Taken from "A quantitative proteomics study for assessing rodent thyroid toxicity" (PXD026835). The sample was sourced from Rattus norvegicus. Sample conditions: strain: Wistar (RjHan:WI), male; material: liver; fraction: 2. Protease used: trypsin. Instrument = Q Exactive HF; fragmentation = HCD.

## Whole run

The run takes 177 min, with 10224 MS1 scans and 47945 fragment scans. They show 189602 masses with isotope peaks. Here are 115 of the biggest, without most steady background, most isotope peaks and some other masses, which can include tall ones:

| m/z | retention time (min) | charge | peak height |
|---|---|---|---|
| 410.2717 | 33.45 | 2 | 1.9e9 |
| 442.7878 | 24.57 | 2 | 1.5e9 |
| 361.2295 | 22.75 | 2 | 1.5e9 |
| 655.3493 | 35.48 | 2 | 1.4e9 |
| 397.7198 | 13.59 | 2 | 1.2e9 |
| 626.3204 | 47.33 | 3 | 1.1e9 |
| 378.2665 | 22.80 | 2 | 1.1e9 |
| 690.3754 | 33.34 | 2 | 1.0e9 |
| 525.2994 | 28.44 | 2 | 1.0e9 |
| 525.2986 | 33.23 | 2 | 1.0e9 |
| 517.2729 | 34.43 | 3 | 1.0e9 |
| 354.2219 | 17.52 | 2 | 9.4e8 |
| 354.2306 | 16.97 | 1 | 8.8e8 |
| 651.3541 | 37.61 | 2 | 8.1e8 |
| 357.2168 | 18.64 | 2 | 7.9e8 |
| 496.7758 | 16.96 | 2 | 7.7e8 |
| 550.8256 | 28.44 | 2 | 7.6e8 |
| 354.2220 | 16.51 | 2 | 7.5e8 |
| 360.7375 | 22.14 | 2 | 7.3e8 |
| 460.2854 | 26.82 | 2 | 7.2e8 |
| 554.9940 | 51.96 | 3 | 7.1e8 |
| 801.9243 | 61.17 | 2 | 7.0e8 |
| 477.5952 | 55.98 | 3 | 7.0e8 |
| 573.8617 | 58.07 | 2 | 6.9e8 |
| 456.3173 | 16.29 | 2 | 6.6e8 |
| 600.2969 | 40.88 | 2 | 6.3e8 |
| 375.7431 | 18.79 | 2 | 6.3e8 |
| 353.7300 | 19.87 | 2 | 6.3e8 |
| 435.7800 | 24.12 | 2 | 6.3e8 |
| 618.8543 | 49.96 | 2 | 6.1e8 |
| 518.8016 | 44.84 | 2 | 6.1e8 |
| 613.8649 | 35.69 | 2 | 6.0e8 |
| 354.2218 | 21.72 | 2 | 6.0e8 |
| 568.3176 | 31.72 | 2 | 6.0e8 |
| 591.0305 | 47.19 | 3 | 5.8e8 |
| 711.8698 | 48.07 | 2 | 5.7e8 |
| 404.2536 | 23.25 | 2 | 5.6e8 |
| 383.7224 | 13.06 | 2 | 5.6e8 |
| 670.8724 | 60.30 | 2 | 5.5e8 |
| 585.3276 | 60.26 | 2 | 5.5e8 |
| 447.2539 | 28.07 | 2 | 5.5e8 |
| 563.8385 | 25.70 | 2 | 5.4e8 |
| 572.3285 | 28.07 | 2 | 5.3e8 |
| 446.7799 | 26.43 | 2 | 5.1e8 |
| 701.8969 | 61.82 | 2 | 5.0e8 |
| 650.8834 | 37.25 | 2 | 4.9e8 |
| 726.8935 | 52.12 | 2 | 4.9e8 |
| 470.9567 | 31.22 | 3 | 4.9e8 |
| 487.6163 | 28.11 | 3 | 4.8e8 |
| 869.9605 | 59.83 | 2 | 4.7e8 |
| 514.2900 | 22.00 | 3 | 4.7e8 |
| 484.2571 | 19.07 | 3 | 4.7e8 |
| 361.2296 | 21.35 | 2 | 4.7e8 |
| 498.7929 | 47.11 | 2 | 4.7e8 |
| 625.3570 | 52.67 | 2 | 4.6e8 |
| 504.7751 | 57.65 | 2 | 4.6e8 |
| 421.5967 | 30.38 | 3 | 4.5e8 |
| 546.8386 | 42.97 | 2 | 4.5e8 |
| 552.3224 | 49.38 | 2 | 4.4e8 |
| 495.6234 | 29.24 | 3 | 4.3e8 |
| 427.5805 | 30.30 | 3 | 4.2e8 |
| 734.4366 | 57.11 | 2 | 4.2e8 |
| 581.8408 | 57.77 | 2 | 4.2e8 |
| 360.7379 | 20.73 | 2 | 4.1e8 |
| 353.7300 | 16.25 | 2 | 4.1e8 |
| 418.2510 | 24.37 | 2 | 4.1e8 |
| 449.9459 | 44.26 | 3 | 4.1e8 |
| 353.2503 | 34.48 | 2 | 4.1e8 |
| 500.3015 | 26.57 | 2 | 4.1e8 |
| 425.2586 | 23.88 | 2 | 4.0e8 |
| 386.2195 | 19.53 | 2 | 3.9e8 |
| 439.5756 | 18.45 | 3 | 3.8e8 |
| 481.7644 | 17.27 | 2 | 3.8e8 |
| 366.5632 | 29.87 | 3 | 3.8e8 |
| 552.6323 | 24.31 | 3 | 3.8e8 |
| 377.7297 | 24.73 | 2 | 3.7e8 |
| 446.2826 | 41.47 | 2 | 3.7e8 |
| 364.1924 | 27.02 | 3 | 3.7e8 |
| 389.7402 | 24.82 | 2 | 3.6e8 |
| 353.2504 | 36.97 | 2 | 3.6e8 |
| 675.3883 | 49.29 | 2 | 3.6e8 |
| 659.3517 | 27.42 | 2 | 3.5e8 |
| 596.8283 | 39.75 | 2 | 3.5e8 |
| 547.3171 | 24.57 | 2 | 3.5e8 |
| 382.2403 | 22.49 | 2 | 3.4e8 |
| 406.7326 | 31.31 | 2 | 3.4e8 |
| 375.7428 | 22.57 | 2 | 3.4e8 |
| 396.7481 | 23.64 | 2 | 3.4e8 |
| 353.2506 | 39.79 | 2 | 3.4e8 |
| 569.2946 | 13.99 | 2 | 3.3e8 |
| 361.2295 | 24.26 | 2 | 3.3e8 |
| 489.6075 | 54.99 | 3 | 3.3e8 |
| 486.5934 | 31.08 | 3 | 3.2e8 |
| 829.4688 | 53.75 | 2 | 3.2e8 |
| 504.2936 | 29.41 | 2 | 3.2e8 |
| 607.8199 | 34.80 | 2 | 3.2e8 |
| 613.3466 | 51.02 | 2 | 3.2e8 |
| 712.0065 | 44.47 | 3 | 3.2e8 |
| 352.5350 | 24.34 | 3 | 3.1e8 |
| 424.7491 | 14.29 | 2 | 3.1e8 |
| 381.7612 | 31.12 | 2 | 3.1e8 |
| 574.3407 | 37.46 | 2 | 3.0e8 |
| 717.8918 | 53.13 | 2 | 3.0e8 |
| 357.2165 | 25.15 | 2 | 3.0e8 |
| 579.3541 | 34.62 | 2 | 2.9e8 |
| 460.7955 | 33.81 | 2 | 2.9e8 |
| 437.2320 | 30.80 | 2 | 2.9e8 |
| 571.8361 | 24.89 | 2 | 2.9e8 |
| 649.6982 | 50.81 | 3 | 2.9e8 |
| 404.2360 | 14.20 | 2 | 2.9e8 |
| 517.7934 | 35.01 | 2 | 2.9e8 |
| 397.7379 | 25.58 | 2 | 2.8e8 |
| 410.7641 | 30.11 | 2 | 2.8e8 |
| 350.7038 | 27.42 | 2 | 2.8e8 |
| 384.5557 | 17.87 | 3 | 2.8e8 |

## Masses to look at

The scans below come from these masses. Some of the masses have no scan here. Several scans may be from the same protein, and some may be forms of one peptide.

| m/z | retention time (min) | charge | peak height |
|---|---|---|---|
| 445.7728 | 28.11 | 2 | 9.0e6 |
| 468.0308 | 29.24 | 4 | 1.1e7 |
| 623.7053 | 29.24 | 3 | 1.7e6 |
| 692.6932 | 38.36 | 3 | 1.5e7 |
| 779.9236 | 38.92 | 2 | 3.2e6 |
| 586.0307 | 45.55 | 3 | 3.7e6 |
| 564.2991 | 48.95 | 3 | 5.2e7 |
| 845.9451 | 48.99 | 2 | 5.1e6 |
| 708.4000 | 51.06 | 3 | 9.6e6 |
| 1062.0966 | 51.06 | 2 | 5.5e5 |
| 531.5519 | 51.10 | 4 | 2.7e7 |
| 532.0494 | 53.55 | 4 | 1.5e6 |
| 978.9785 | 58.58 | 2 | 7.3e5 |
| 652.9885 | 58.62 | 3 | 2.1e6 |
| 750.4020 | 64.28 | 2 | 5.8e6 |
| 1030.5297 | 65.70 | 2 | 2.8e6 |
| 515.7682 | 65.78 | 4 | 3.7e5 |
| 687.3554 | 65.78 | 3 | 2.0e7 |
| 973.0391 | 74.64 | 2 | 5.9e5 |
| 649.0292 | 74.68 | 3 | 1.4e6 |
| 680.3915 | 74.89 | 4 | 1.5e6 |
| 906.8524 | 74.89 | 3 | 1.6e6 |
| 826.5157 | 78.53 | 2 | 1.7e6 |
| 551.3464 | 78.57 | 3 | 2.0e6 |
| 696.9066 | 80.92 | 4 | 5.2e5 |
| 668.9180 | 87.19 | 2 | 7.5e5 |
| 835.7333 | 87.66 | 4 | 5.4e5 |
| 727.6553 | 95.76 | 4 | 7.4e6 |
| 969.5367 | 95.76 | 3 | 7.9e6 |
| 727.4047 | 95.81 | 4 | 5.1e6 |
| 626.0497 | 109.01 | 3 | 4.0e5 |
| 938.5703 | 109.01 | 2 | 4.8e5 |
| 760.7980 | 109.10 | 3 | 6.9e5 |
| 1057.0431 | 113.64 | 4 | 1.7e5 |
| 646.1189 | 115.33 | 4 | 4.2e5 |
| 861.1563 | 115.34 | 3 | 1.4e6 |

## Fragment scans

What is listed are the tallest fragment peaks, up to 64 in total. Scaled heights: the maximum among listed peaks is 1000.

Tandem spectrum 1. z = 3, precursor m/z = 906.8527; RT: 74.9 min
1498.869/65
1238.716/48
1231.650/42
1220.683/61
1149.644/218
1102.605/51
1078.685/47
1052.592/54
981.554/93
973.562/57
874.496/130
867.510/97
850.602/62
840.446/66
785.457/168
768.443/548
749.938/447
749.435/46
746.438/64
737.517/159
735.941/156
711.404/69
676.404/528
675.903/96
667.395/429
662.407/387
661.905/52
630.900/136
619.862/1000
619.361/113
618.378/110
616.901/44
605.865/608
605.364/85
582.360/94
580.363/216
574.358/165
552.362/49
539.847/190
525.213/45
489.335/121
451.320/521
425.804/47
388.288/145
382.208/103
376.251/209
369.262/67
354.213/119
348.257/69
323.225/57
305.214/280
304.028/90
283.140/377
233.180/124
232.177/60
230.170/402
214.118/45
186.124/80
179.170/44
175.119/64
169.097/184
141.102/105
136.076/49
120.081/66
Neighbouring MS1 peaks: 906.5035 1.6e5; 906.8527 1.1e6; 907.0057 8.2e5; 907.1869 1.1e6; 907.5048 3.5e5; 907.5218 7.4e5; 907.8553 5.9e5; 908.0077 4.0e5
Fragment matches:
  451.320 y1
  580.363 y2
  667.395 y3
  768.443 y4
  867.510 y5
  981.554 y6
  1052.592 y7
  1149.644 y8
  1220.683 y9
  737.517 b1
  369.262 b1²⁺
  850.602 b2
  425.804 b2²⁺
  1078.685 b5
  539.847 b5²⁺
  1238.716 b6
  619.862 b6²⁺
  676.404 b7²⁺
  1498.869 b8
  749.938 b8²⁺
  785.457 b9²⁺
  141.102 internal AP-CO
  169.097 internal AP
  186.124 internal NV-CO
  214.118 internal NV
  283.140 internal PAN
  382.208 internal PANV
  120.081 F immonium
  305.214 tag ion
Putative peptide: [+304.2071]-K[+304.2071]LGGNC[+57.0215]IFAPANVTSEK[+304.2071]
Confidence in the match: firm, 99%

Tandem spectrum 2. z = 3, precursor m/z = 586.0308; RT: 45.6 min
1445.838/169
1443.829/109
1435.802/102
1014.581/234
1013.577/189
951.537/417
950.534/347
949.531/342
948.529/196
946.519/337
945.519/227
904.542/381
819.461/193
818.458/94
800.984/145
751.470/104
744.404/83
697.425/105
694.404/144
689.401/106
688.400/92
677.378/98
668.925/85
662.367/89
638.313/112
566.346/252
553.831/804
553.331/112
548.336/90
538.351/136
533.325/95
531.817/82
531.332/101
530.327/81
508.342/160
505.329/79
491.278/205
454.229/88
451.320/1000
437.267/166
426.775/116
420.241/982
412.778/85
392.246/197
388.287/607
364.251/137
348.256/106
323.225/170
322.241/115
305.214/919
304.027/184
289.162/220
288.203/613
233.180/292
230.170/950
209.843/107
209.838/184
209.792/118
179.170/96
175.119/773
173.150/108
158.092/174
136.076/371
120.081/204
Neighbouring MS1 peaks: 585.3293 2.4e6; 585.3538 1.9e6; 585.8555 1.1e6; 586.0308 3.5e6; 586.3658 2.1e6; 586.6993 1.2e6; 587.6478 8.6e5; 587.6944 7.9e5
Fragment matches:
  451.320 y1
  566.346 y2
  694.404 y3
  904.542 y5
  668.925 y6²⁺
  420.241 b1
  426.775 b2²⁺
  548.336 y2-H2O
  677.378 y3-NH3
  392.246 a1
  454.229 internal PLQD
  305.214 tag ion
Putative peptide: [+304.2071]-DK[+304.2071]PLQDK[+304.2071]
Confidence in the match: firm, 99%

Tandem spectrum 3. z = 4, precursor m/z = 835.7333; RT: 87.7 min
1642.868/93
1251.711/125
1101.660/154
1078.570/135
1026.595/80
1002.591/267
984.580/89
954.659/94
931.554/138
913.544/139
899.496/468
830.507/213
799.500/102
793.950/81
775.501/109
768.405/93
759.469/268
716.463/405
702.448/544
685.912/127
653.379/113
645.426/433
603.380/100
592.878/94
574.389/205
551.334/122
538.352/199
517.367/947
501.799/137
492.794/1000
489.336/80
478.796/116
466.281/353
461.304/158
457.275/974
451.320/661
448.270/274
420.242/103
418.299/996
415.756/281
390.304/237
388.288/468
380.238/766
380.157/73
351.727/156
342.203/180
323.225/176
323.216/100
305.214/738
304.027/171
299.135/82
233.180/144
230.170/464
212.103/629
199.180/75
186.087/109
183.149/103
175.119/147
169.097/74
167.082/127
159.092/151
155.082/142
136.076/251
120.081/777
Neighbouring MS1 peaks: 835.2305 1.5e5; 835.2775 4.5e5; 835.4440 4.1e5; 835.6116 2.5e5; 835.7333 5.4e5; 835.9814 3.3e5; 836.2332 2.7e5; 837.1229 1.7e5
Fragment matches:
  451.320 y1
  954.659 y3
  592.878 y5²⁺
  685.912 y7²⁺
  793.950 y9²⁺
  899.496 y11²⁺
  418.299 b1
  517.367 b2
  574.389 b3
  702.448 b4
  759.469 b5
  830.507 b6
  931.554 b7
  1002.591 b8
  1101.660 b9
  913.544 b7-H2O
  984.580 b8-H2O
  390.304 a1
  299.135 internal PNS
  342.203 internal LLD
  305.214 tag ion
Putative peptide: [+304.2071]-LVGQGATAVLLDVPNSEGETEAK[+304.2071]K[+304.2071] as its M+1 isotope
Confidence in the match: firm, 99%

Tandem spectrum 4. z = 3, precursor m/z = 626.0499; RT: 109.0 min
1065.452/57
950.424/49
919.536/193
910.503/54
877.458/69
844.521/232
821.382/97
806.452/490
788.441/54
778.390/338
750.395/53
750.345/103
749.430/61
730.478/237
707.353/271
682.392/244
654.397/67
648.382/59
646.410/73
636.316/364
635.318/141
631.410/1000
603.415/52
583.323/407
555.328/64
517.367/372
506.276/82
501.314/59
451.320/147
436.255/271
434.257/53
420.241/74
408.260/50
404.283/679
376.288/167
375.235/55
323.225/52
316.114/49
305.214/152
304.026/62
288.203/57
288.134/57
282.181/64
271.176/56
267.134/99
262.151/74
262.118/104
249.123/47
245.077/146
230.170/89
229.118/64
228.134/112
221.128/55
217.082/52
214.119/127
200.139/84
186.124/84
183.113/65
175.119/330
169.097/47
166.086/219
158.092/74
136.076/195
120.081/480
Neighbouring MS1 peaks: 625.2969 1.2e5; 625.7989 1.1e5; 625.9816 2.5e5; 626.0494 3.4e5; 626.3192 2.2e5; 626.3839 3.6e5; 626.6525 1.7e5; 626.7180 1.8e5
Fragment matches:
  175.119 y1
  288.203 y2
  501.314 y4
  648.382 y5
  749.430 y6
  806.452 y7
  919.536 y8
  404.283 b1
  517.367 b2
  631.410 b3
  730.478 b4
  844.521 b5
  158.092 y1-NH3
  271.176 y2-NH3
  788.441 y7-H2O
  376.288 a1
  603.415 a3
  186.124 internal NV-CO
  200.139 internal IN-CO
  214.119 internal NV
  221.128 internal TF-CO
  228.134 internal IN
  249.123 internal TF
  262.118 internal FN
  120.081 F immonium
  305.214 tag ion
Putative peptide: [+304.2071]-VINVNLIGTFNVIR
Confidence in the match: firm, 99%

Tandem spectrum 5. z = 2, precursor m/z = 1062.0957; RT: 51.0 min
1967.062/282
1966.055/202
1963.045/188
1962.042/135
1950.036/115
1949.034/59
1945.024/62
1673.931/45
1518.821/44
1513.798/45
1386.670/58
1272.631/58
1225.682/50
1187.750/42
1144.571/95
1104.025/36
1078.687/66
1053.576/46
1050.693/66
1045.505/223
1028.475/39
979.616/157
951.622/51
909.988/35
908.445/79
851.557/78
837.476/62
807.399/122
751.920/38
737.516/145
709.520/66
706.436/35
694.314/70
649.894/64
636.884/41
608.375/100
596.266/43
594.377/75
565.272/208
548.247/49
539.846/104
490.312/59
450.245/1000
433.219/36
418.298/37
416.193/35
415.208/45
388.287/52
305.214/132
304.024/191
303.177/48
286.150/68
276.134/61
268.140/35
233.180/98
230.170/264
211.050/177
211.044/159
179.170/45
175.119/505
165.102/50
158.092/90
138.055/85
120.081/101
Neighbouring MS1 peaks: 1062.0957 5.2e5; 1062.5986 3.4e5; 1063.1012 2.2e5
Fragment matches:
  175.119 y1
  303.177 y2
  450.245 y3
  565.272 y4
  694.314 y5
  807.399 y6
  908.445 y7
  1045.505 y8
  1144.571 y9
  1272.631 y10
  1386.670 y11
  737.516 b1
  851.557 b2
  979.616 b3
  1078.687 b4
  1673.931 b9
  837.476 b9²⁺
  158.092 y1-NH3
  286.150 y2-NH3
  433.219 y3-NH3
  548.247 y4-NH3
  1028.475 y8-NH3
  649.894 b6-H2O²⁺
  706.436 b7-H2O²⁺
  709.520 a1
  951.622 a3
  1050.693 a4
  1053.576 p-NH3²⁺
  276.134 internal FQ
  120.081 F immonium
  305.214 tag ion
Putative peptide: [+304.2071]-K[+304.2071]NQVHTLEDFQR
Confidence in the match: firm, 99%

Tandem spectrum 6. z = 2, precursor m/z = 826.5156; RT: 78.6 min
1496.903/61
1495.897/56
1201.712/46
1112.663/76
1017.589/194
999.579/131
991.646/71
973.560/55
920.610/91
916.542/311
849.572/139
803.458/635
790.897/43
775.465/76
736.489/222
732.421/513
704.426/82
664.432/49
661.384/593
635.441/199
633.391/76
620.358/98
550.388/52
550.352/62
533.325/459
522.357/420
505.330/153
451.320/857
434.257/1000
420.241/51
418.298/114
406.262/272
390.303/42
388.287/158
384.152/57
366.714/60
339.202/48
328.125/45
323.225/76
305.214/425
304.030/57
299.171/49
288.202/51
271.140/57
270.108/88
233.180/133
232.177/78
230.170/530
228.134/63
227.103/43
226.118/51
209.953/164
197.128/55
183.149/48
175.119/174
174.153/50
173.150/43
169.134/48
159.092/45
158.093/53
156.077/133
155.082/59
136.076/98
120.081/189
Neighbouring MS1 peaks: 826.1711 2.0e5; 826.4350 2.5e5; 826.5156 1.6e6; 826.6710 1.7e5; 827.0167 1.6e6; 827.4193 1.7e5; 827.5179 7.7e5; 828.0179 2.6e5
Fragment matches:
  451.320 y1
  522.357 y2
  635.441 y3
  736.489 y4
  849.572 y5
  920.610 y6
  991.646 y7
  434.257 b1
  533.325 b2
  661.384 b3
  732.421 b4
  803.458 b5
  916.542 b6
  1017.589 b7
  1201.712 b9
  999.579 b7-H2O
  1112.663 b8-H2O
  406.262 a1
  505.330 a2
  633.391 a3
  704.426 a4
  775.465 a5
  228.134 internal VQ
  271.140 internal QAA
  299.171 internal VQA
  305.214 tag ion
Putative peptide: [+304.2071]-EVQAALTLAK[+304.2071]
Confidence in the match: firm, 99%

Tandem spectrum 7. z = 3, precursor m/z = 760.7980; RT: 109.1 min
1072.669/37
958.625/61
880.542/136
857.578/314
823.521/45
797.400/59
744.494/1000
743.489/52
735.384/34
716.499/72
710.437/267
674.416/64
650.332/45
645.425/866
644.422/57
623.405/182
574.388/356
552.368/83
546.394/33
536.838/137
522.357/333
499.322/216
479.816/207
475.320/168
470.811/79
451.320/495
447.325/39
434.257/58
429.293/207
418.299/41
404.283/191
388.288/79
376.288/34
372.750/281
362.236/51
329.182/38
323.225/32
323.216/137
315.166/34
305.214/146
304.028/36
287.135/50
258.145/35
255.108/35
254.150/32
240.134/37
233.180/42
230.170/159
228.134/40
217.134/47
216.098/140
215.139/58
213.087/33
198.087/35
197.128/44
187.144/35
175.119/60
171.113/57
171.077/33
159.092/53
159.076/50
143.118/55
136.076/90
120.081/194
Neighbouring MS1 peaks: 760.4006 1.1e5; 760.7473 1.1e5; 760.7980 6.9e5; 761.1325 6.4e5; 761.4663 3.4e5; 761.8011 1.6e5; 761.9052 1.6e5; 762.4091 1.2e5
Fragment matches:
  451.320 y1
  522.357 y2
  623.405 y3
  710.437 y4
  823.521 y5
  880.542 y6
  362.236 b1
  475.320 b2
  574.388 b3
  645.425 b4
  744.494 b5
  857.578 b6
  958.625 b7
  1072.669 b9
  447.325 a2
  546.394 a3
  716.499 a5
  143.118 internal VA-CO
  159.076 internal TG
  171.113 internal VA
  187.144 internal IT-CO
  197.128 internal IT-H2O
  198.087 internal TGG-H2O
  215.139 internal IT
  216.098 internal TGG
  228.134 internal GLG
  240.134 internal SGL-H2O
  258.145 internal SGL
  287.135 internal TGGA
  315.166 internal SGLG
  329.182 internal ITGG
  305.214 tag ion
Putative peptide: [+304.2071]-GLVAVITGGASGLGLSTAK[+304.2071]
Confidence in the match: firm, 99%

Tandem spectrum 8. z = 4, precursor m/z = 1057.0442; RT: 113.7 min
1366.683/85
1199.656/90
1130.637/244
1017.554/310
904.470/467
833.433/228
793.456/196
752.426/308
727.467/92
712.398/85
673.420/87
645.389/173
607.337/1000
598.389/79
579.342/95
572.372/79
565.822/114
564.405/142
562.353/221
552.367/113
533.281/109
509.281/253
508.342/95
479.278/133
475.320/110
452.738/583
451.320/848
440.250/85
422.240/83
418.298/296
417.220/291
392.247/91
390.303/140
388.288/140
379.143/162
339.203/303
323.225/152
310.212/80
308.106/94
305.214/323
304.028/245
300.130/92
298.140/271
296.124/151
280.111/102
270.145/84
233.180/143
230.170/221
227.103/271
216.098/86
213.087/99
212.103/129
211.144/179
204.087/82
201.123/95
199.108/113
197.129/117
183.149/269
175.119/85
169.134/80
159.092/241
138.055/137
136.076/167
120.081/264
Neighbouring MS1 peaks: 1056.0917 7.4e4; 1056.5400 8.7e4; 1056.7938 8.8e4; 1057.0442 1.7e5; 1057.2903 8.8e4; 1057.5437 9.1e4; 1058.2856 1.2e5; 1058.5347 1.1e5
Fragment matches:
  451.320 y1
  392.247 b1
  479.278 b2
  607.337 b3
  833.433 b5
  904.470 b6
  1017.554 b7
  1130.637 b8
  562.353 y2-NH3
  793.456 y4-CH4SO
  1366.683 y9-CH4SO
  1199.656 b9-H2O
  579.342 a3
  298.140 internal PEA
  300.130 internal NNA
  339.203 internal PLQ
  379.143 internal C[+57.0215]FA
  440.250 internal PLQT
  120.081 F immonium
  305.214 tag ion
Putative peptide: [+304.2071]-SSQPEALLSVTNNALC[+57.0215]FAPLQTFTDEDIM[+15.9949]MQK[+304.2071] as its M+1 isotope
Confidence in the match: tentative, 45%
Other possibilities: [+304.2071]-SSQPEALLSVTNNALC[+57.0215]FAPLQTFTDEDIMM[+15.9949]QK[+304.2071] as its M+1 isotope (speculative, 30%)

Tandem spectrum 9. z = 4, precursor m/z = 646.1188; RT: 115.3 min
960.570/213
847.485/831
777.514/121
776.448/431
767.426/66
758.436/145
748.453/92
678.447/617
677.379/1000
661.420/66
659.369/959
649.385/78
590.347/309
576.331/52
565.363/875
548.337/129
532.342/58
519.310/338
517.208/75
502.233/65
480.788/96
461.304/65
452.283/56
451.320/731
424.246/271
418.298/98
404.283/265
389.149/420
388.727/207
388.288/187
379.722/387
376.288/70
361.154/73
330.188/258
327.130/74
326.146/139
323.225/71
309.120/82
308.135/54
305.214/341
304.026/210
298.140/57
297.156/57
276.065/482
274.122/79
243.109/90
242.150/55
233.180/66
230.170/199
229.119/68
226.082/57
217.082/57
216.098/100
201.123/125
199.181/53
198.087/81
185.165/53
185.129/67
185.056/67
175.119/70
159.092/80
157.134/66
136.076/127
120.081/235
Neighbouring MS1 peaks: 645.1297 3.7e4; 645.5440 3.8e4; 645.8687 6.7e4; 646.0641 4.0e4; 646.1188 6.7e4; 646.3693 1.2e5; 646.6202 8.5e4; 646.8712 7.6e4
Fragment matches:
  451.320 y1
  565.363 y2
  678.447 y3
  777.514 y4
  404.283 b1
  519.310 b2
  590.347 b3
  677.379 b4
  776.448 b5
  847.485 b6
  960.570 b7
  548.337 y2-NH3
  661.420 y3-NH3
  659.369 b4-H2O
  758.436 b5-H2O
  376.288 a1
  649.385 a4
  748.453 a5
  157.134 internal AL-CO
  185.129 internal AL
  198.087 internal NT-H2O
  201.123 internal TV
  216.098 internal NT
  229.119 internal DI
  242.150 internal IQ
  243.109 internal QN
  274.122 internal LC[+57.0215]
  276.065 internal C[+57.0215]D
  389.149 internal LC[+57.0215]D
  502.233 internal LLC[+57.0215]D
  517.208 internal C[+57.0215]DIQ
  305.214 tag ion
Putative peptide: [+304.2071]-VDASVALLC[+57.0215]DIQNTVINK[+304.2071]
Confidence in the match: firm, 99%

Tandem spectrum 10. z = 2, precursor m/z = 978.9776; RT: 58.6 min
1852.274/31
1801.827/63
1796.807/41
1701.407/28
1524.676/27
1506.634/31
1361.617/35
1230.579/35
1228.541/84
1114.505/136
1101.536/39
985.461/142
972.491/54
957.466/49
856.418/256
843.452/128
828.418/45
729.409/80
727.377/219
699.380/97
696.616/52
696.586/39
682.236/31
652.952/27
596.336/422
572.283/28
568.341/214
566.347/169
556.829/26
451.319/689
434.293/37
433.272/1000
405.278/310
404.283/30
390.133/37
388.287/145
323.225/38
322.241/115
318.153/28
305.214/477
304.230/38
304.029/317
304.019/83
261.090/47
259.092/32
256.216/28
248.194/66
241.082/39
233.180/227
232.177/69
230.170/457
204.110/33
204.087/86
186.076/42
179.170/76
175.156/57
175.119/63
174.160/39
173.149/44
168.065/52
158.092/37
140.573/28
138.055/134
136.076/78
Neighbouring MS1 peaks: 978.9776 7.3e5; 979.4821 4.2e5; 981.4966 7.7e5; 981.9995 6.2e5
Fragment matches:
  451.319 y1
  566.347 y2
  729.409 y3
  843.452 y4
  972.491 y5
  1101.536 y6
  1230.579 y7
  1361.617 y8
  1524.676 y9
  433.272 b1
  596.336 b2
  727.377 b3
  856.418 b4
  985.461 b5
  1114.505 b6
  1228.541 b7
  1506.634 b9
  434.293 y1-NH3
  405.278 a1
  568.341 a2
  699.380 a3
  828.418 a4
  957.466 a5
  241.082 internal EE-H2O
  259.092 internal EE
  261.090 internal ME
  390.133 internal MEE
  136.076 Y immonium
  305.214 tag ion
Putative peptide: [+304.2071]-QYMEEENYDK[+304.2071]
Confidence in the match: firm, 99%

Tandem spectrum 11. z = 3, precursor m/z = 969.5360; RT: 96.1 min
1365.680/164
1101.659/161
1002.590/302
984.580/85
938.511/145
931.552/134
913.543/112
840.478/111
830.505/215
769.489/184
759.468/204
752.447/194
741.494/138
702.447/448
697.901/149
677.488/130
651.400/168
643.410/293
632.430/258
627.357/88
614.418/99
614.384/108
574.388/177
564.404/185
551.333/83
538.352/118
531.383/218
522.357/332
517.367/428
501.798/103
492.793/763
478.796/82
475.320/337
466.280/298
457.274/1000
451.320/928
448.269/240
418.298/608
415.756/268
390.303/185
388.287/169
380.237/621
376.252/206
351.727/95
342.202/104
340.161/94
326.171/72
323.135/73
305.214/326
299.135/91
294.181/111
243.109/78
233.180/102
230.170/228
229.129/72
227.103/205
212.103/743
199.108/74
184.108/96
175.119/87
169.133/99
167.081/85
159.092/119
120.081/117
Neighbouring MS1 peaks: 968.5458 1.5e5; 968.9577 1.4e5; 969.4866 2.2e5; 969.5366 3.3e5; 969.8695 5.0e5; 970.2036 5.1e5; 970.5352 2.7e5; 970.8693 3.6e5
Fragment matches:
  451.320 y1
  522.357 y2
  651.400 y3
  752.447 y4
  938.511 y6
  1365.680 y10
  418.298 b1
  517.367 b2
  574.388 b3
  702.447 b4
  759.468 b5
  830.505 b6
  931.552 b7
  1002.590 b8
  1101.659 b9
  913.543 b7-H2O
  984.580 b8-H2O
  390.303 a1
  243.109 internal GQG
  299.135 internal PNS
  342.202 internal LLD
  305.214 tag ion
Putative peptide: [+304.2071]-LVGQGATAVLLDVPNSEGETEAK[+304.2071]
Confidence in the match: firm, 99%

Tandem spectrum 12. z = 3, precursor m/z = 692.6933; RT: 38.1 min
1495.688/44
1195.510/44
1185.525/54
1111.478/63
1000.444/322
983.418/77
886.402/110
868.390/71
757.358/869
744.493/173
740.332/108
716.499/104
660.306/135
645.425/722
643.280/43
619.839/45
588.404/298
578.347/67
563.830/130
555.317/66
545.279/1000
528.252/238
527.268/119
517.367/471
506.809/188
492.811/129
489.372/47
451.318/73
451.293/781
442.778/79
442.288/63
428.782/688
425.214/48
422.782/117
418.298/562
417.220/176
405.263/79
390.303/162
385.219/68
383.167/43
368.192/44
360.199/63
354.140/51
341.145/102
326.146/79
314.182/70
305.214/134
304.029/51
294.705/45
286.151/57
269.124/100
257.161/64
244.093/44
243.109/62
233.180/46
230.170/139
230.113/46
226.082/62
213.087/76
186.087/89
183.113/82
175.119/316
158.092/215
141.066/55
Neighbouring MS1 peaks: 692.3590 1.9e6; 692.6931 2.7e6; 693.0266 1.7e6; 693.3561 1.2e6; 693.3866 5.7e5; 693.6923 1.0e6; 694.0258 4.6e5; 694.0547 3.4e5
Fragment matches:
  175.119 y1
  360.199 y3
  417.220 y4
  545.279 y5
  660.306 y6
  757.358 y7
  886.402 y8
  1000.444 y9
  1185.525 y11
  418.298 b1
  517.367 b2
  588.404 b3
  645.425 b4
  744.493 b5
  158.092 y1-NH3
  286.151 y2-NH3
  528.252 y5-NH3
  643.280 y6-NH3
  740.332 y7-NH3
  868.390 y8-H2O
  983.418 y9-NH3
  1111.478 y10-NH3
  1495.688 y15-CH4SO
  390.303 a1
  489.372 a2
  716.499 a5
  186.087 internal GQ
  213.087 internal PD
  226.082 internal NE-H2O
  243.109 internal QN
  244.093 internal NE
  341.145 internal NEP
  305.214 tag ion
Putative peptide: [+304.2071]-LVAGVM[+15.9949]GQNEPDQGGQR
Confidence in the match: good, 90%

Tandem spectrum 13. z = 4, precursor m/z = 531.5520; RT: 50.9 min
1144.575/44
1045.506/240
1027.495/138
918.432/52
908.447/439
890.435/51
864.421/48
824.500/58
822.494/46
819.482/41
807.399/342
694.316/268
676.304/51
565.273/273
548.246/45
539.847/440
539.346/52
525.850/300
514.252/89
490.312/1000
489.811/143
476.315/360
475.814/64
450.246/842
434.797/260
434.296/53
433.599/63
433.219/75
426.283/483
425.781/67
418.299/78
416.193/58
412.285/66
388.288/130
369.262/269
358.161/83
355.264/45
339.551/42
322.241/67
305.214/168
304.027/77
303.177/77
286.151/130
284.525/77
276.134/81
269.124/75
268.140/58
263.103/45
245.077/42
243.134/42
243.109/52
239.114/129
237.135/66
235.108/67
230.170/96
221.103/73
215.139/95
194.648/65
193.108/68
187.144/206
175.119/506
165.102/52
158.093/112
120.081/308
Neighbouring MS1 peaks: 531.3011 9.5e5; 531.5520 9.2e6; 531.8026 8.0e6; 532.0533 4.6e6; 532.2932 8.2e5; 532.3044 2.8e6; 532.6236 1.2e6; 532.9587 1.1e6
Same neutral mass as scan 5, at another charge and at about the same time. Shared peaks include that scan's y2, y3, y4, y5, y6, y7, y8 and y9.
Fragment matches:
  175.119 y1
  303.177 y2
  450.246 y3
  565.273 y4
  694.316 y5
  807.399 y6
  908.447 y7
  1045.506 y8
  1144.575 y9
  369.262 b1²⁺
  426.283 b2²⁺
  490.312 b3²⁺
  539.847 b4²⁺
  158.093 y1-NH3
  286.151 y2-NH3
  433.219 y3-NH3
  548.246 y4-NH3
  676.304 y5-H2O
  890.435 y7-H2O
  1027.495 y8-H2O
  514.252 y8-H2O²⁺
  187.144 internal TL-CO
  215.139 internal TL
  221.103 internal HT-H2O
  235.108 internal DF-CO
  237.135 internal VH
  239.114 internal HT
  243.109 internal NQ
  243.134 internal LE
  245.077 internal ED
  263.103 internal DF
  276.134 internal FQ
  358.161 internal LED
  120.081 F immonium
  305.214 tag ion
Putative peptide: [+304.2071]-K[+304.2071]NQVHTLEDFQR
Confidence in the match: firm, 99%

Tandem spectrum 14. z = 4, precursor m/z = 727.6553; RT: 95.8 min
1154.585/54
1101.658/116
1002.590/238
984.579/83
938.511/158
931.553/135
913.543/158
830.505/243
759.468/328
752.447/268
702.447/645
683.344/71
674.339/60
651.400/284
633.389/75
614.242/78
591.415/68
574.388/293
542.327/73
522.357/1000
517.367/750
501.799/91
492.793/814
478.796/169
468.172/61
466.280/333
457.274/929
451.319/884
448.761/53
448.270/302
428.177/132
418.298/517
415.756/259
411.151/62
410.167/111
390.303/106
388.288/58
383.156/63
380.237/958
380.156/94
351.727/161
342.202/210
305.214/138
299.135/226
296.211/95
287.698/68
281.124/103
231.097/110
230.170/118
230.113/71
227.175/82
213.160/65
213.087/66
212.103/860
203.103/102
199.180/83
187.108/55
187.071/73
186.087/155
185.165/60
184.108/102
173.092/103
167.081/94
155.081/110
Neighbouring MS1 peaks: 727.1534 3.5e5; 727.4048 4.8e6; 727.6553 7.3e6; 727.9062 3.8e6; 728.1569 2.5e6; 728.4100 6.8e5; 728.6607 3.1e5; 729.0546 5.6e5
Fragment matches:
  451.319 y1
  522.357 y2
  651.400 y3
  752.447 y4
  938.511 y6
  1154.585 y8
  683.344 y10²⁺
  418.298 b1
  517.367 b2
  574.388 b3
  702.447 b4
  759.468 b5
  830.505 b6
  931.553 b7
  1002.590 b8
  1101.658 b9
  633.389 y3-H2O
  674.339 y10-H2O²⁺
  913.543 b7-H2O
  984.579 b8-H2O
  390.303 a1
  155.081 internal AT-H2O
  173.092 internal AT
  184.108 internal PN-CO
  185.165 internal VL-CO
  186.087 internal GQ
  187.071 internal EG
  199.180 internal LL-CO
  203.103 internal ET-CO
  212.103 internal PN
  213.087 internal ET-H2O
  213.160 internal VL
  227.175 internal LL
  230.113 internal GAT
  231.097 internal ET
  281.124 internal PNS-H2O
  299.135 internal PNS
  342.202 internal LLD
  428.177 internal PNSE
  614.242 internal PNSEGE
  305.214 tag ion
Putative peptide: [+304.2071]-LVGQGATAVLLDVPNSEGETEAK[+304.2071] as its M+1 isotope
Confidence in the match: firm, 99%

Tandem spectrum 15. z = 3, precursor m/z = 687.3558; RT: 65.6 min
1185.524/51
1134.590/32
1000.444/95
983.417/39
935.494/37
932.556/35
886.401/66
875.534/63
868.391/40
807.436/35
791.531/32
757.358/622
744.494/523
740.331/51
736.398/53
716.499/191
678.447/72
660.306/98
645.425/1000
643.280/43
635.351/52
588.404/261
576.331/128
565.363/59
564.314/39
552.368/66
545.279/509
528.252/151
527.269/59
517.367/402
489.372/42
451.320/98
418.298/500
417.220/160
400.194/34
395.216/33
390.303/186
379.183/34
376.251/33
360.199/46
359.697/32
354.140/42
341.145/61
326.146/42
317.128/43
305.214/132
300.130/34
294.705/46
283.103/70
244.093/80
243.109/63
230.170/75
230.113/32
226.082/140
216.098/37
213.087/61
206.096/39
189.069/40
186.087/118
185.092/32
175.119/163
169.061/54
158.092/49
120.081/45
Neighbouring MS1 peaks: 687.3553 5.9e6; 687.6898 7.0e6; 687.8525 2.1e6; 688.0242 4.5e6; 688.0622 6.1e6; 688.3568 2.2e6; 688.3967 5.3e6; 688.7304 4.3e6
Relative to scan 12, the neutral mass is about 16.01 Da lighter. Recurring here: that scan's y3, y4, y5, y6, y7, y8, y9 and y11.
Fragment matches:
  175.119 y1
  360.199 y3
  417.220 y4
  545.279 y5
  660.306 y6
  757.358 y7
  379.183 y7²⁺
  886.401 y8
  1000.444 y9
  1185.524 y11
  418.298 b1
  517.367 b2
  588.404 b3
  645.425 b4
  744.494 b5
  875.534 b6
  932.556 b7
  158.092 y1-NH3
  400.194 y4-NH3
  528.252 y5-NH3
  643.280 y6-NH3
  740.331 y7-NH3
  868.391 y8-H2O
  983.417 y9-NH3
  390.303 a1
  489.372 a2
  716.499 a5
  185.092 internal PD-CO
  186.087 internal GQ
  189.069 internal MG
  213.087 internal PD
  216.098 internal NE-CO
  226.082 internal NE-H2O
  243.109 internal QN
  244.093 internal NE
  300.130 internal GQN
  317.128 internal MGQ
  341.145 internal NEP
  305.214 tag ion
Putative peptide: [+304.2071]-LVAGVMGQNEPDQGGQR
Confidence in the match: firm, 99%
Probably mixed in: [+304.2071]-AGMATAQAQHLLNK[+304.2071], 3+, precursor 688.06. Ions: y1 451.320, b3 564.314, y2 565.363, b4 635.351, y3 678.447, b5 736.398, y4 791.531, b6 807.436, b7 935.494, b9 1134.590

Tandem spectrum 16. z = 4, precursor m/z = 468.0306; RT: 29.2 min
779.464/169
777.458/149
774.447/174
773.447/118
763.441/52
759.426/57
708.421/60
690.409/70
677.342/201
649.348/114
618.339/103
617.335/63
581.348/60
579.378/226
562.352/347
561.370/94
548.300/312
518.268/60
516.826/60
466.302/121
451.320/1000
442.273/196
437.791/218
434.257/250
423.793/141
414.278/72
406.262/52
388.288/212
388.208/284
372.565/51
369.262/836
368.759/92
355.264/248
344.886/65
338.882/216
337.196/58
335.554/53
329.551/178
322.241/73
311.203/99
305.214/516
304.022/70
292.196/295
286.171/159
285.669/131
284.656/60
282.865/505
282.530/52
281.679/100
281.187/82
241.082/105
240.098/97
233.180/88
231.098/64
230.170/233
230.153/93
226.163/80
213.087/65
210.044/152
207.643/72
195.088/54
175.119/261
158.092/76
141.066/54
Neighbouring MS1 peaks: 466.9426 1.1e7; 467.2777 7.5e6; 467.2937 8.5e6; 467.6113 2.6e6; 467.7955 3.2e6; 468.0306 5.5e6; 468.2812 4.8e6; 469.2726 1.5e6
Fragment matches:
  451.320 y1
  226.163 y1²⁺
  579.378 y2
  708.421 y3
  369.262 b1²⁺
  437.791 b2²⁺
  292.196 b2³⁺
  466.302 b3²⁺
  311.203 b3³⁺
  516.826 b4²⁺
  344.886 b4³⁺
  581.348 b5²⁺
  561.370 y2-H2O
  562.352 y2-NH3
  281.679 y2-NH3²⁺
  690.409 y3-H2O
  305.214 tag ion
Putative peptide: [+304.2071]-K[+304.2071]HGTEEQK[+304.2071]
Confidence in the match: firm, 99%

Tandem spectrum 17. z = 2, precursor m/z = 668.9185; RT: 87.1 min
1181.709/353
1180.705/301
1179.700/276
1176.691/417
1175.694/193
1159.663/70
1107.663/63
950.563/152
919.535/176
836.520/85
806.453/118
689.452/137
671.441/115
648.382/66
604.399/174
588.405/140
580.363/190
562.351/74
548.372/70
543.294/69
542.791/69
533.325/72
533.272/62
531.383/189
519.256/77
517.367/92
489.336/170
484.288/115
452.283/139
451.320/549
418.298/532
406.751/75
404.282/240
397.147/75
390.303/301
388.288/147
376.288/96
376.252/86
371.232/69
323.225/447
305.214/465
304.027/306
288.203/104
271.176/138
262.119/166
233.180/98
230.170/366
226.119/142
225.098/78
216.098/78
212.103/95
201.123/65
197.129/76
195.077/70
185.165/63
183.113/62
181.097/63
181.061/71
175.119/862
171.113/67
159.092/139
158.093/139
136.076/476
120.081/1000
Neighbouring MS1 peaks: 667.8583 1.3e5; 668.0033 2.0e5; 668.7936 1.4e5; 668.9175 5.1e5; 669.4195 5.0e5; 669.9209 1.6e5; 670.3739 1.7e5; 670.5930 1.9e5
Compared with scan 4, this peptide measures about 539.31 Da lighter. Recurring here: scan 4's y1, y2, y5, y7 and y8.
Fragment matches:
  175.119 y1
  288.203 y2
  648.382 y5
  806.453 y7
  919.535 y8
  418.298 b1
  531.383 b2
  588.405 b3
  689.452 b4
  836.520 b5
  950.563 b6
  158.093 y1-NH3
  271.176 y2-NH3
  484.288 y4-NH3
  671.441 b4-H2O
  390.303 a1
  120.081 F immonium
  305.214 tag ion
Putative peptide: [+304.2071]-LIGTFNVIR
Confidence in the match: firm, 99%

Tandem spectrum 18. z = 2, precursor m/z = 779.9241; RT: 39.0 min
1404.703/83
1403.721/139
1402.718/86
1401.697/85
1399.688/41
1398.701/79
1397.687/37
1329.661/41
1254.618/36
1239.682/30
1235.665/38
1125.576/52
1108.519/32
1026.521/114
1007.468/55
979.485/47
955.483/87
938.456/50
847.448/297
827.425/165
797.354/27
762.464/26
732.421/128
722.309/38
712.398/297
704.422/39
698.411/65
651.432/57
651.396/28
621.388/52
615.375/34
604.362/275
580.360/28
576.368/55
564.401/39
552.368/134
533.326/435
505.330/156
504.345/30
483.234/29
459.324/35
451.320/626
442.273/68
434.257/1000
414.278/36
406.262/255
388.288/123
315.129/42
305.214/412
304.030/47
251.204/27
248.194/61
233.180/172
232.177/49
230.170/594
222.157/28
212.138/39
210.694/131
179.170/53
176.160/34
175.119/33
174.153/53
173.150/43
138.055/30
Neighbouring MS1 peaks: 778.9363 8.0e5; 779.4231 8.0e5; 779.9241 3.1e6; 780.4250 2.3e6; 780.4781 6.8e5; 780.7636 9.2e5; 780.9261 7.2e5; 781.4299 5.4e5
Fragment matches:
  451.320 y1
  552.368 y2
  712.398 y3
  827.425 y4
  955.483 y5
  1026.521 y6
  434.257 b1
  533.326 b2
  604.362 b3
  732.421 b4
  847.448 b5
  1108.519 b7
  938.456 y5-NH3
  406.262 a1
  505.330 a2
  576.368 a3
  704.422 a4
  315.129 internal AQD
  305.214 tag ion
Putative peptide: [+304.2071]-EVAQDC[+57.0215]TK[+304.2071]
Confidence in the match: firm, 99%

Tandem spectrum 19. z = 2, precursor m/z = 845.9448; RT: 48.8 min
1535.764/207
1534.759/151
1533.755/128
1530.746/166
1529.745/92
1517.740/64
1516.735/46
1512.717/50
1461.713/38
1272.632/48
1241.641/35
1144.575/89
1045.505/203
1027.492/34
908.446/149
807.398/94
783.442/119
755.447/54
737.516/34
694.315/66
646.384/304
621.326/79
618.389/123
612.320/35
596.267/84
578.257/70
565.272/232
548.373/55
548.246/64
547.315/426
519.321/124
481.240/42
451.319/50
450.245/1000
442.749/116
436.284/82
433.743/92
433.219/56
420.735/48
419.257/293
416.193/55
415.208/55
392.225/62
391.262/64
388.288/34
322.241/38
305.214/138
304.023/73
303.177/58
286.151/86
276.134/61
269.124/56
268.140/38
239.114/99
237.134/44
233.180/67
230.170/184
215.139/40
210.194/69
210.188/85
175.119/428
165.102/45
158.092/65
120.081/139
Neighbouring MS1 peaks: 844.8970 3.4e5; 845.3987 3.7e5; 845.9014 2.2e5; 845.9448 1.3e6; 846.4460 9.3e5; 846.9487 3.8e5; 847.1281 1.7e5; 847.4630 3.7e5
Compared with scan 5, this peptide measures about 432.30 Da lighter. Shared peaks include scan 5's y3, y4, y5, y6, y7, y8, y9 and y10. Moved by the same mass, divided by the ion's charge: scan 5's b2 to 419.257 (b1 here), b3 to 547.315 (b2 here), b4 to 646.384 (b3 here), b9 to 1241.641 (b8 here), b9²⁺ to 621.326 (b8²⁺ here).
Fragment matches:
  175.119 y1
  303.177 y2
  450.245 y3
  565.272 y4
  694.315 y5
  807.398 y6
  908.446 y7
  1045.505 y8
  1144.575 y9
  1272.632 y10
  419.257 b1
  547.315 b2
  646.384 b3
  783.442 b4
  442.749 b5²⁺
  1241.641 b8
  621.326 b8²⁺
  158.092 y1-NH3
  286.151 y2-NH3
  433.219 y3-NH3
  548.246 y4-NH3
  1027.492 y8-H2O
  433.743 b5-H2O²⁺
  612.320 b8-H2O²⁺
  391.262 a1
  519.321 a2
  618.389 a3
  755.447 a4
  215.139 internal TL
  237.134 internal VH
  239.114 internal HT
  276.134 internal FQ
  481.240 internal HTLE
  120.081 F immonium
  305.214 tag ion
Putative peptide: [+304.2071]-NQVHTLEDFQR
Confidence in the match: firm, 99%

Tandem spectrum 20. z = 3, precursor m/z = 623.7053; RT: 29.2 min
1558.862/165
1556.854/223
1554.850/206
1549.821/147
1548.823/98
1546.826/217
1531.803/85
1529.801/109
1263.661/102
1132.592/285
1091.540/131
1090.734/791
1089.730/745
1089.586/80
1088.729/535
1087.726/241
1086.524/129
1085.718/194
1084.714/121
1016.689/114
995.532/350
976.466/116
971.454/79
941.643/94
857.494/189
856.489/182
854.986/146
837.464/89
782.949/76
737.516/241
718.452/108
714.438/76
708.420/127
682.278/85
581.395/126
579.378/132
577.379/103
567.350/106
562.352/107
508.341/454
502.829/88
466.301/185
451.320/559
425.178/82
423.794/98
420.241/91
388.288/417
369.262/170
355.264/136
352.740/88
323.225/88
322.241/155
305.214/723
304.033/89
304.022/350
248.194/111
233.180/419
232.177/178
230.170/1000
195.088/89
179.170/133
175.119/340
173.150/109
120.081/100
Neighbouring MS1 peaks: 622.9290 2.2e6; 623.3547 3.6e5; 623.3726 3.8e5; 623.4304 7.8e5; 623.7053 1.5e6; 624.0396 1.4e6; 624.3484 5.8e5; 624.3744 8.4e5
The same neutral mass as scan 16, in a different charge state and at about the same time. Shared peaks include that scan's b1²⁺, b3²⁺, y1, y2 and y3.
Fragment matches:
  451.320 y1
  579.378 y2
  708.420 y3
  837.464 y4
  995.532 y6
  1132.592 y7
  737.516 b1
  369.262 b1²⁺
  466.301 b3²⁺
  562.352 y2-NH3
  305.214 tag ion
Putative peptide: [+304.2071]-K[+304.2071]HGTEEQK[+304.2071]
Confidence in the match: firm, 99%

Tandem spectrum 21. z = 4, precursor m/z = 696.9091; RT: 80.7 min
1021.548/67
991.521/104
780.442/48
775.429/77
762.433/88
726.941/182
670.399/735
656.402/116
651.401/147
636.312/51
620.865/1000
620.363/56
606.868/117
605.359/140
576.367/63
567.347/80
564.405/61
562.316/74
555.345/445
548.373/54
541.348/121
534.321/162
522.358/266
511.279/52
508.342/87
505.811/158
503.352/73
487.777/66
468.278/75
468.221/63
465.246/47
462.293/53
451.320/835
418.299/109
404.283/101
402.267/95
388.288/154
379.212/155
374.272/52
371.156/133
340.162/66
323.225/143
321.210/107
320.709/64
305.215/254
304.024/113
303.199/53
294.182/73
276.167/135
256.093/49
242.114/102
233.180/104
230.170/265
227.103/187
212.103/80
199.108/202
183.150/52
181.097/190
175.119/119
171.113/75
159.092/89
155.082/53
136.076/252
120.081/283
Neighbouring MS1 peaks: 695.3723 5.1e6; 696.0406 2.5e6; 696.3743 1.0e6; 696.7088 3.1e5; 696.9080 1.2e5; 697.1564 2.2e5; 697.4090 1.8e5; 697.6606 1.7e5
Fragment matches: no assignments
Putative peptide: unassigned

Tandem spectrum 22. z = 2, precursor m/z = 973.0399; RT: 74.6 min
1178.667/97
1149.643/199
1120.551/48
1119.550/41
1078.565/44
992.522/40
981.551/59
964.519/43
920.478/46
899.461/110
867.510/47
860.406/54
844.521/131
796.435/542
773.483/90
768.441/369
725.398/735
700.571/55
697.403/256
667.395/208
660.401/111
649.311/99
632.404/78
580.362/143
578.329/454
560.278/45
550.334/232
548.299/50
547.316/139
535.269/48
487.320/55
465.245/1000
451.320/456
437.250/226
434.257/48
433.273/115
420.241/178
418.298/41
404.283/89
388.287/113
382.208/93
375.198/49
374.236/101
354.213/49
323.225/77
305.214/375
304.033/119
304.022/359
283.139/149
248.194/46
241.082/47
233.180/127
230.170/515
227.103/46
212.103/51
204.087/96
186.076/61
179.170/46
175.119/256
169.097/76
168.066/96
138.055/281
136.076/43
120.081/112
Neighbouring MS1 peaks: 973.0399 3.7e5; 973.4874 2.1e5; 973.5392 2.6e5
Relative to scan 1, this peptide measures about 773.47 Da lighter. Shared peaks include scan 1's y1, y2, y3, y4, y5, y6 and y8. Moved by the same mass: scan 1's b6 to 465.245 (b1 here), b8 to 725.398 (b3 here).
Fragment matches:
  451.320 y1
  580.362 y2
  667.395 y3
  768.441 y4
  867.510 y5
  981.551 y6
  1149.643 y8
  465.245 b1
  578.329 b2
  725.398 b3
  796.435 b4
  964.519 b6
  1078.565 b7
  437.250 a1
  550.334 a2
  697.403 a3
  169.097 internal AP
  283.139 internal PAN
  382.208 internal PANV
  120.081 F immonium
  305.214 tag ion
Putative peptide: [+304.2071]-C[+57.0215]IFAPANVTSEK[+304.2071]
Confidence in the match: firm, 99%

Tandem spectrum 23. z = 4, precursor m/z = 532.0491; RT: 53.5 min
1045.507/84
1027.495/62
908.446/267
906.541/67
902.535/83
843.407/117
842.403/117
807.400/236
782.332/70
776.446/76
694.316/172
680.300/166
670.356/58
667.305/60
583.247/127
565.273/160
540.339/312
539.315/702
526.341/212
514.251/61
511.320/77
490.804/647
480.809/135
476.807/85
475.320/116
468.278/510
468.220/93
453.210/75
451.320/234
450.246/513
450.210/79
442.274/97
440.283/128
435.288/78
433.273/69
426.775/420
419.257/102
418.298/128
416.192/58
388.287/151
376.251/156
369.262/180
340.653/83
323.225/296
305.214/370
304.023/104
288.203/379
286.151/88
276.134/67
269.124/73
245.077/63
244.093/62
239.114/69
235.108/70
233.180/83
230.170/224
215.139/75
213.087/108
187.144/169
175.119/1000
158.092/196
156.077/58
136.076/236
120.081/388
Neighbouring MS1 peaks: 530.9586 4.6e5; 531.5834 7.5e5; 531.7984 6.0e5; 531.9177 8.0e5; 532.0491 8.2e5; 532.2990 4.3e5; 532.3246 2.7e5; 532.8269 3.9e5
Fragment matches:
  175.119 y1
  450.246 y3
  565.273 y4
  694.316 y5
  807.400 y6
  908.446 y7
  1045.507 y8
  369.262 b1²⁺
  426.775 b2²⁺
  490.804 b3²⁺
  540.339 b4²⁺
  158.092 y1-NH3
  286.151 y2-NH3
  1027.495 y8-H2O
  514.251 y8-H2O²⁺
  187.144 internal TL-CO
  215.139 internal TL
  239.114 internal HT
  244.093 internal N[+0.9840]Q
  245.077 internal ED
  276.134 internal FQ
  120.081 F immonium
  305.214 tag ion
Putative peptide: [+304.2071]-K[+304.2071]N[+0.9840]QVHTLEDFQR as its M+1 isotope
Confidence in the match: good, 90%

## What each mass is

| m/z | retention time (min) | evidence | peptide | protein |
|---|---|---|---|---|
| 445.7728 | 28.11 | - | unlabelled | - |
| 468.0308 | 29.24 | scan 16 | [+304.2071]-K[+304.2071]HGTEEQK[+304.2071] | Acadsb |
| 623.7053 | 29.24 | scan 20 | [+304.2071]-K[+304.2071]HGTEEQK[+304.2071] | Acadsb |
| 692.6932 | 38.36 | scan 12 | [+304.2071]-LVAGVM[+15.9949]GQNEPDQGGQR | Hsd17b10 |
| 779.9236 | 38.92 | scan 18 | [+304.2071]-EVAQDC[+57.0215]TK[+304.2071] | Tomm70 |
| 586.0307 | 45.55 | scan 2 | [+304.2071]-DK[+304.2071]PLQDK[+304.2071] | Cyp51a1 |
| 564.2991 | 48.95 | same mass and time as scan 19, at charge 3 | [+304.2071]-NQVHTLEDFQR | Hsd17b10 |
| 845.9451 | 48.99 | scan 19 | [+304.2071]-NQVHTLEDFQR | Hsd17b10 |
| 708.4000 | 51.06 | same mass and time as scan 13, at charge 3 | [+304.2071]-K[+304.2071]NQVHTLEDFQR | Hsd17b10 |
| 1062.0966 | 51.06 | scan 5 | [+304.2071]-K[+304.2071]NQVHTLEDFQR | Hsd17b10 |
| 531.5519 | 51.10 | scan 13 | [+304.2071]-K[+304.2071]NQVHTLEDFQR | Hsd17b10 |
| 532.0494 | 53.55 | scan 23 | [+304.2071]-K[+304.2071]N[+0.9840]QVHTLEDFQR as its M+1 isotope | Hsd17b10 |
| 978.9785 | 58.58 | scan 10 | [+304.2071]-QYMEEENYDK[+304.2071] | Tomm70 |
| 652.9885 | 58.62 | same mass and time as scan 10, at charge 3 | [+304.2071]-QYMEEENYDK[+304.2071] | Tomm70 |
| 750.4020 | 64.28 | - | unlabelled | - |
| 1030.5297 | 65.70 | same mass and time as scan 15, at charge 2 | [+304.2071]-LVAGVMGQNEPDQGGQR | Hsd17b10 |
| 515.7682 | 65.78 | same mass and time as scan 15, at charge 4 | [+304.2071]-LVAGVMGQNEPDQGGQR | Hsd17b10 |
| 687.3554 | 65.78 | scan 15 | [+304.2071]-LVAGVMGQNEPDQGGQR | Hsd17b10 |
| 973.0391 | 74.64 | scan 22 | [+304.2071]-C[+57.0215]IFAPANVTSEK[+304.2071] | Hsd17b10 |
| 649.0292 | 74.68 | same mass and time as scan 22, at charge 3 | [+304.2071]-C[+57.0215]IFAPANVTSEK[+304.2071] | Hsd17b10 |
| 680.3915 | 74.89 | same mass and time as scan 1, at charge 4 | [+304.2071]-K[+304.2071]LGGNC[+57.0215]IFAPANVTSEK[+304.2071] | Hsd17b10 |
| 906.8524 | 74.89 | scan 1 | [+304.2071]-K[+304.2071]LGGNC[+57.0215]IFAPANVTSEK[+304.2071] | Hsd17b10 |
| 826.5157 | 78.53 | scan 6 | [+304.2071]-EVQAALTLAK[+304.2071] | Hsd17b10 |
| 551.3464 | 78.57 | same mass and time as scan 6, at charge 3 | [+304.2071]-EVQAALTLAK[+304.2071] | Hsd17b10 |
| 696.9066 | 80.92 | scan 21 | unlabelled | - |
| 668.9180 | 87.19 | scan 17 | [+304.2071]-LIGTFNVIR | Hsd17b10 |
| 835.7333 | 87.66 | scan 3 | [+304.2071]-LVGQGATAVLLDVPNSEGETEAK[+304.2071]K[+304.2071] as its M+1 isotope | Hsd17b10 |
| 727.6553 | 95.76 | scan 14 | [+304.2071]-LVGQGATAVLLDVPNSEGETEAK[+304.2071] as its M+1 isotope | Hsd17b10 |
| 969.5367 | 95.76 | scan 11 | [+304.2071]-LVGQGATAVLLDVPNSEGETEAK[+304.2071] | Hsd17b10 |
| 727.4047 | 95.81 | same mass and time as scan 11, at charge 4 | [+304.2071]-LVGQGATAVLLDVPNSEGETEAK[+304.2071] | Hsd17b10 |
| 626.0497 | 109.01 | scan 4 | [+304.2071]-VINVNLIGTFNVIR | Hsd17b10 |
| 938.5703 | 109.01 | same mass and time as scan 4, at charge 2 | [+304.2071]-VINVNLIGTFNVIR | Hsd17b10 |
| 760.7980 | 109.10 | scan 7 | [+304.2071]-GLVAVITGGASGLGLSTAK[+304.2071] | Hsd17b10 |
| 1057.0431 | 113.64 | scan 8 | [+304.2071]-SSQPEALLSVTNNALC[+57.0215]FAPLQTFTDEDIM[+15.9949]MQK[+304.2071] as its M+1 isotope (only a guess) | Acadsb, if the peptide is right |
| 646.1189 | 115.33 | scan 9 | [+304.2071]-VDASVALLC[+57.0215]DIQNTVINK[+304.2071] | Acadsb |
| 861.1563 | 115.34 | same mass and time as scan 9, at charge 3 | [+304.2071]-VDASVALLC[+57.0215]DIQNTVINK[+304.2071] | Acadsb |

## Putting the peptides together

- Scans 1, 3, 4, 5, 6, 7, 11, 12, 13, 14, 15, 17, 19, 22 and 23: 11 peptides of 3-hydroxyacyl-CoA dehydrogenase type-2 (Hsd17b10, O70351). These scans cover residues 10-28, 30-79 and 105-147 of its 261 residues.
- Scans 9, 16 and 20: 2 peptides of Short/branched chain specific acyl-CoA dehydrogenase, mitochondrial (Acadsb, P70584). These scans cover residues 131-148 and 152-159 of its 432 residues. Scan 8 may belong here too.
- Scans 10 and 18: 2 peptides of Mitochondrial import receptor subunit TOM70 (Tomm70, Q75Q39). These scans cover residues 173-180 and 305-314 of its 610 residues.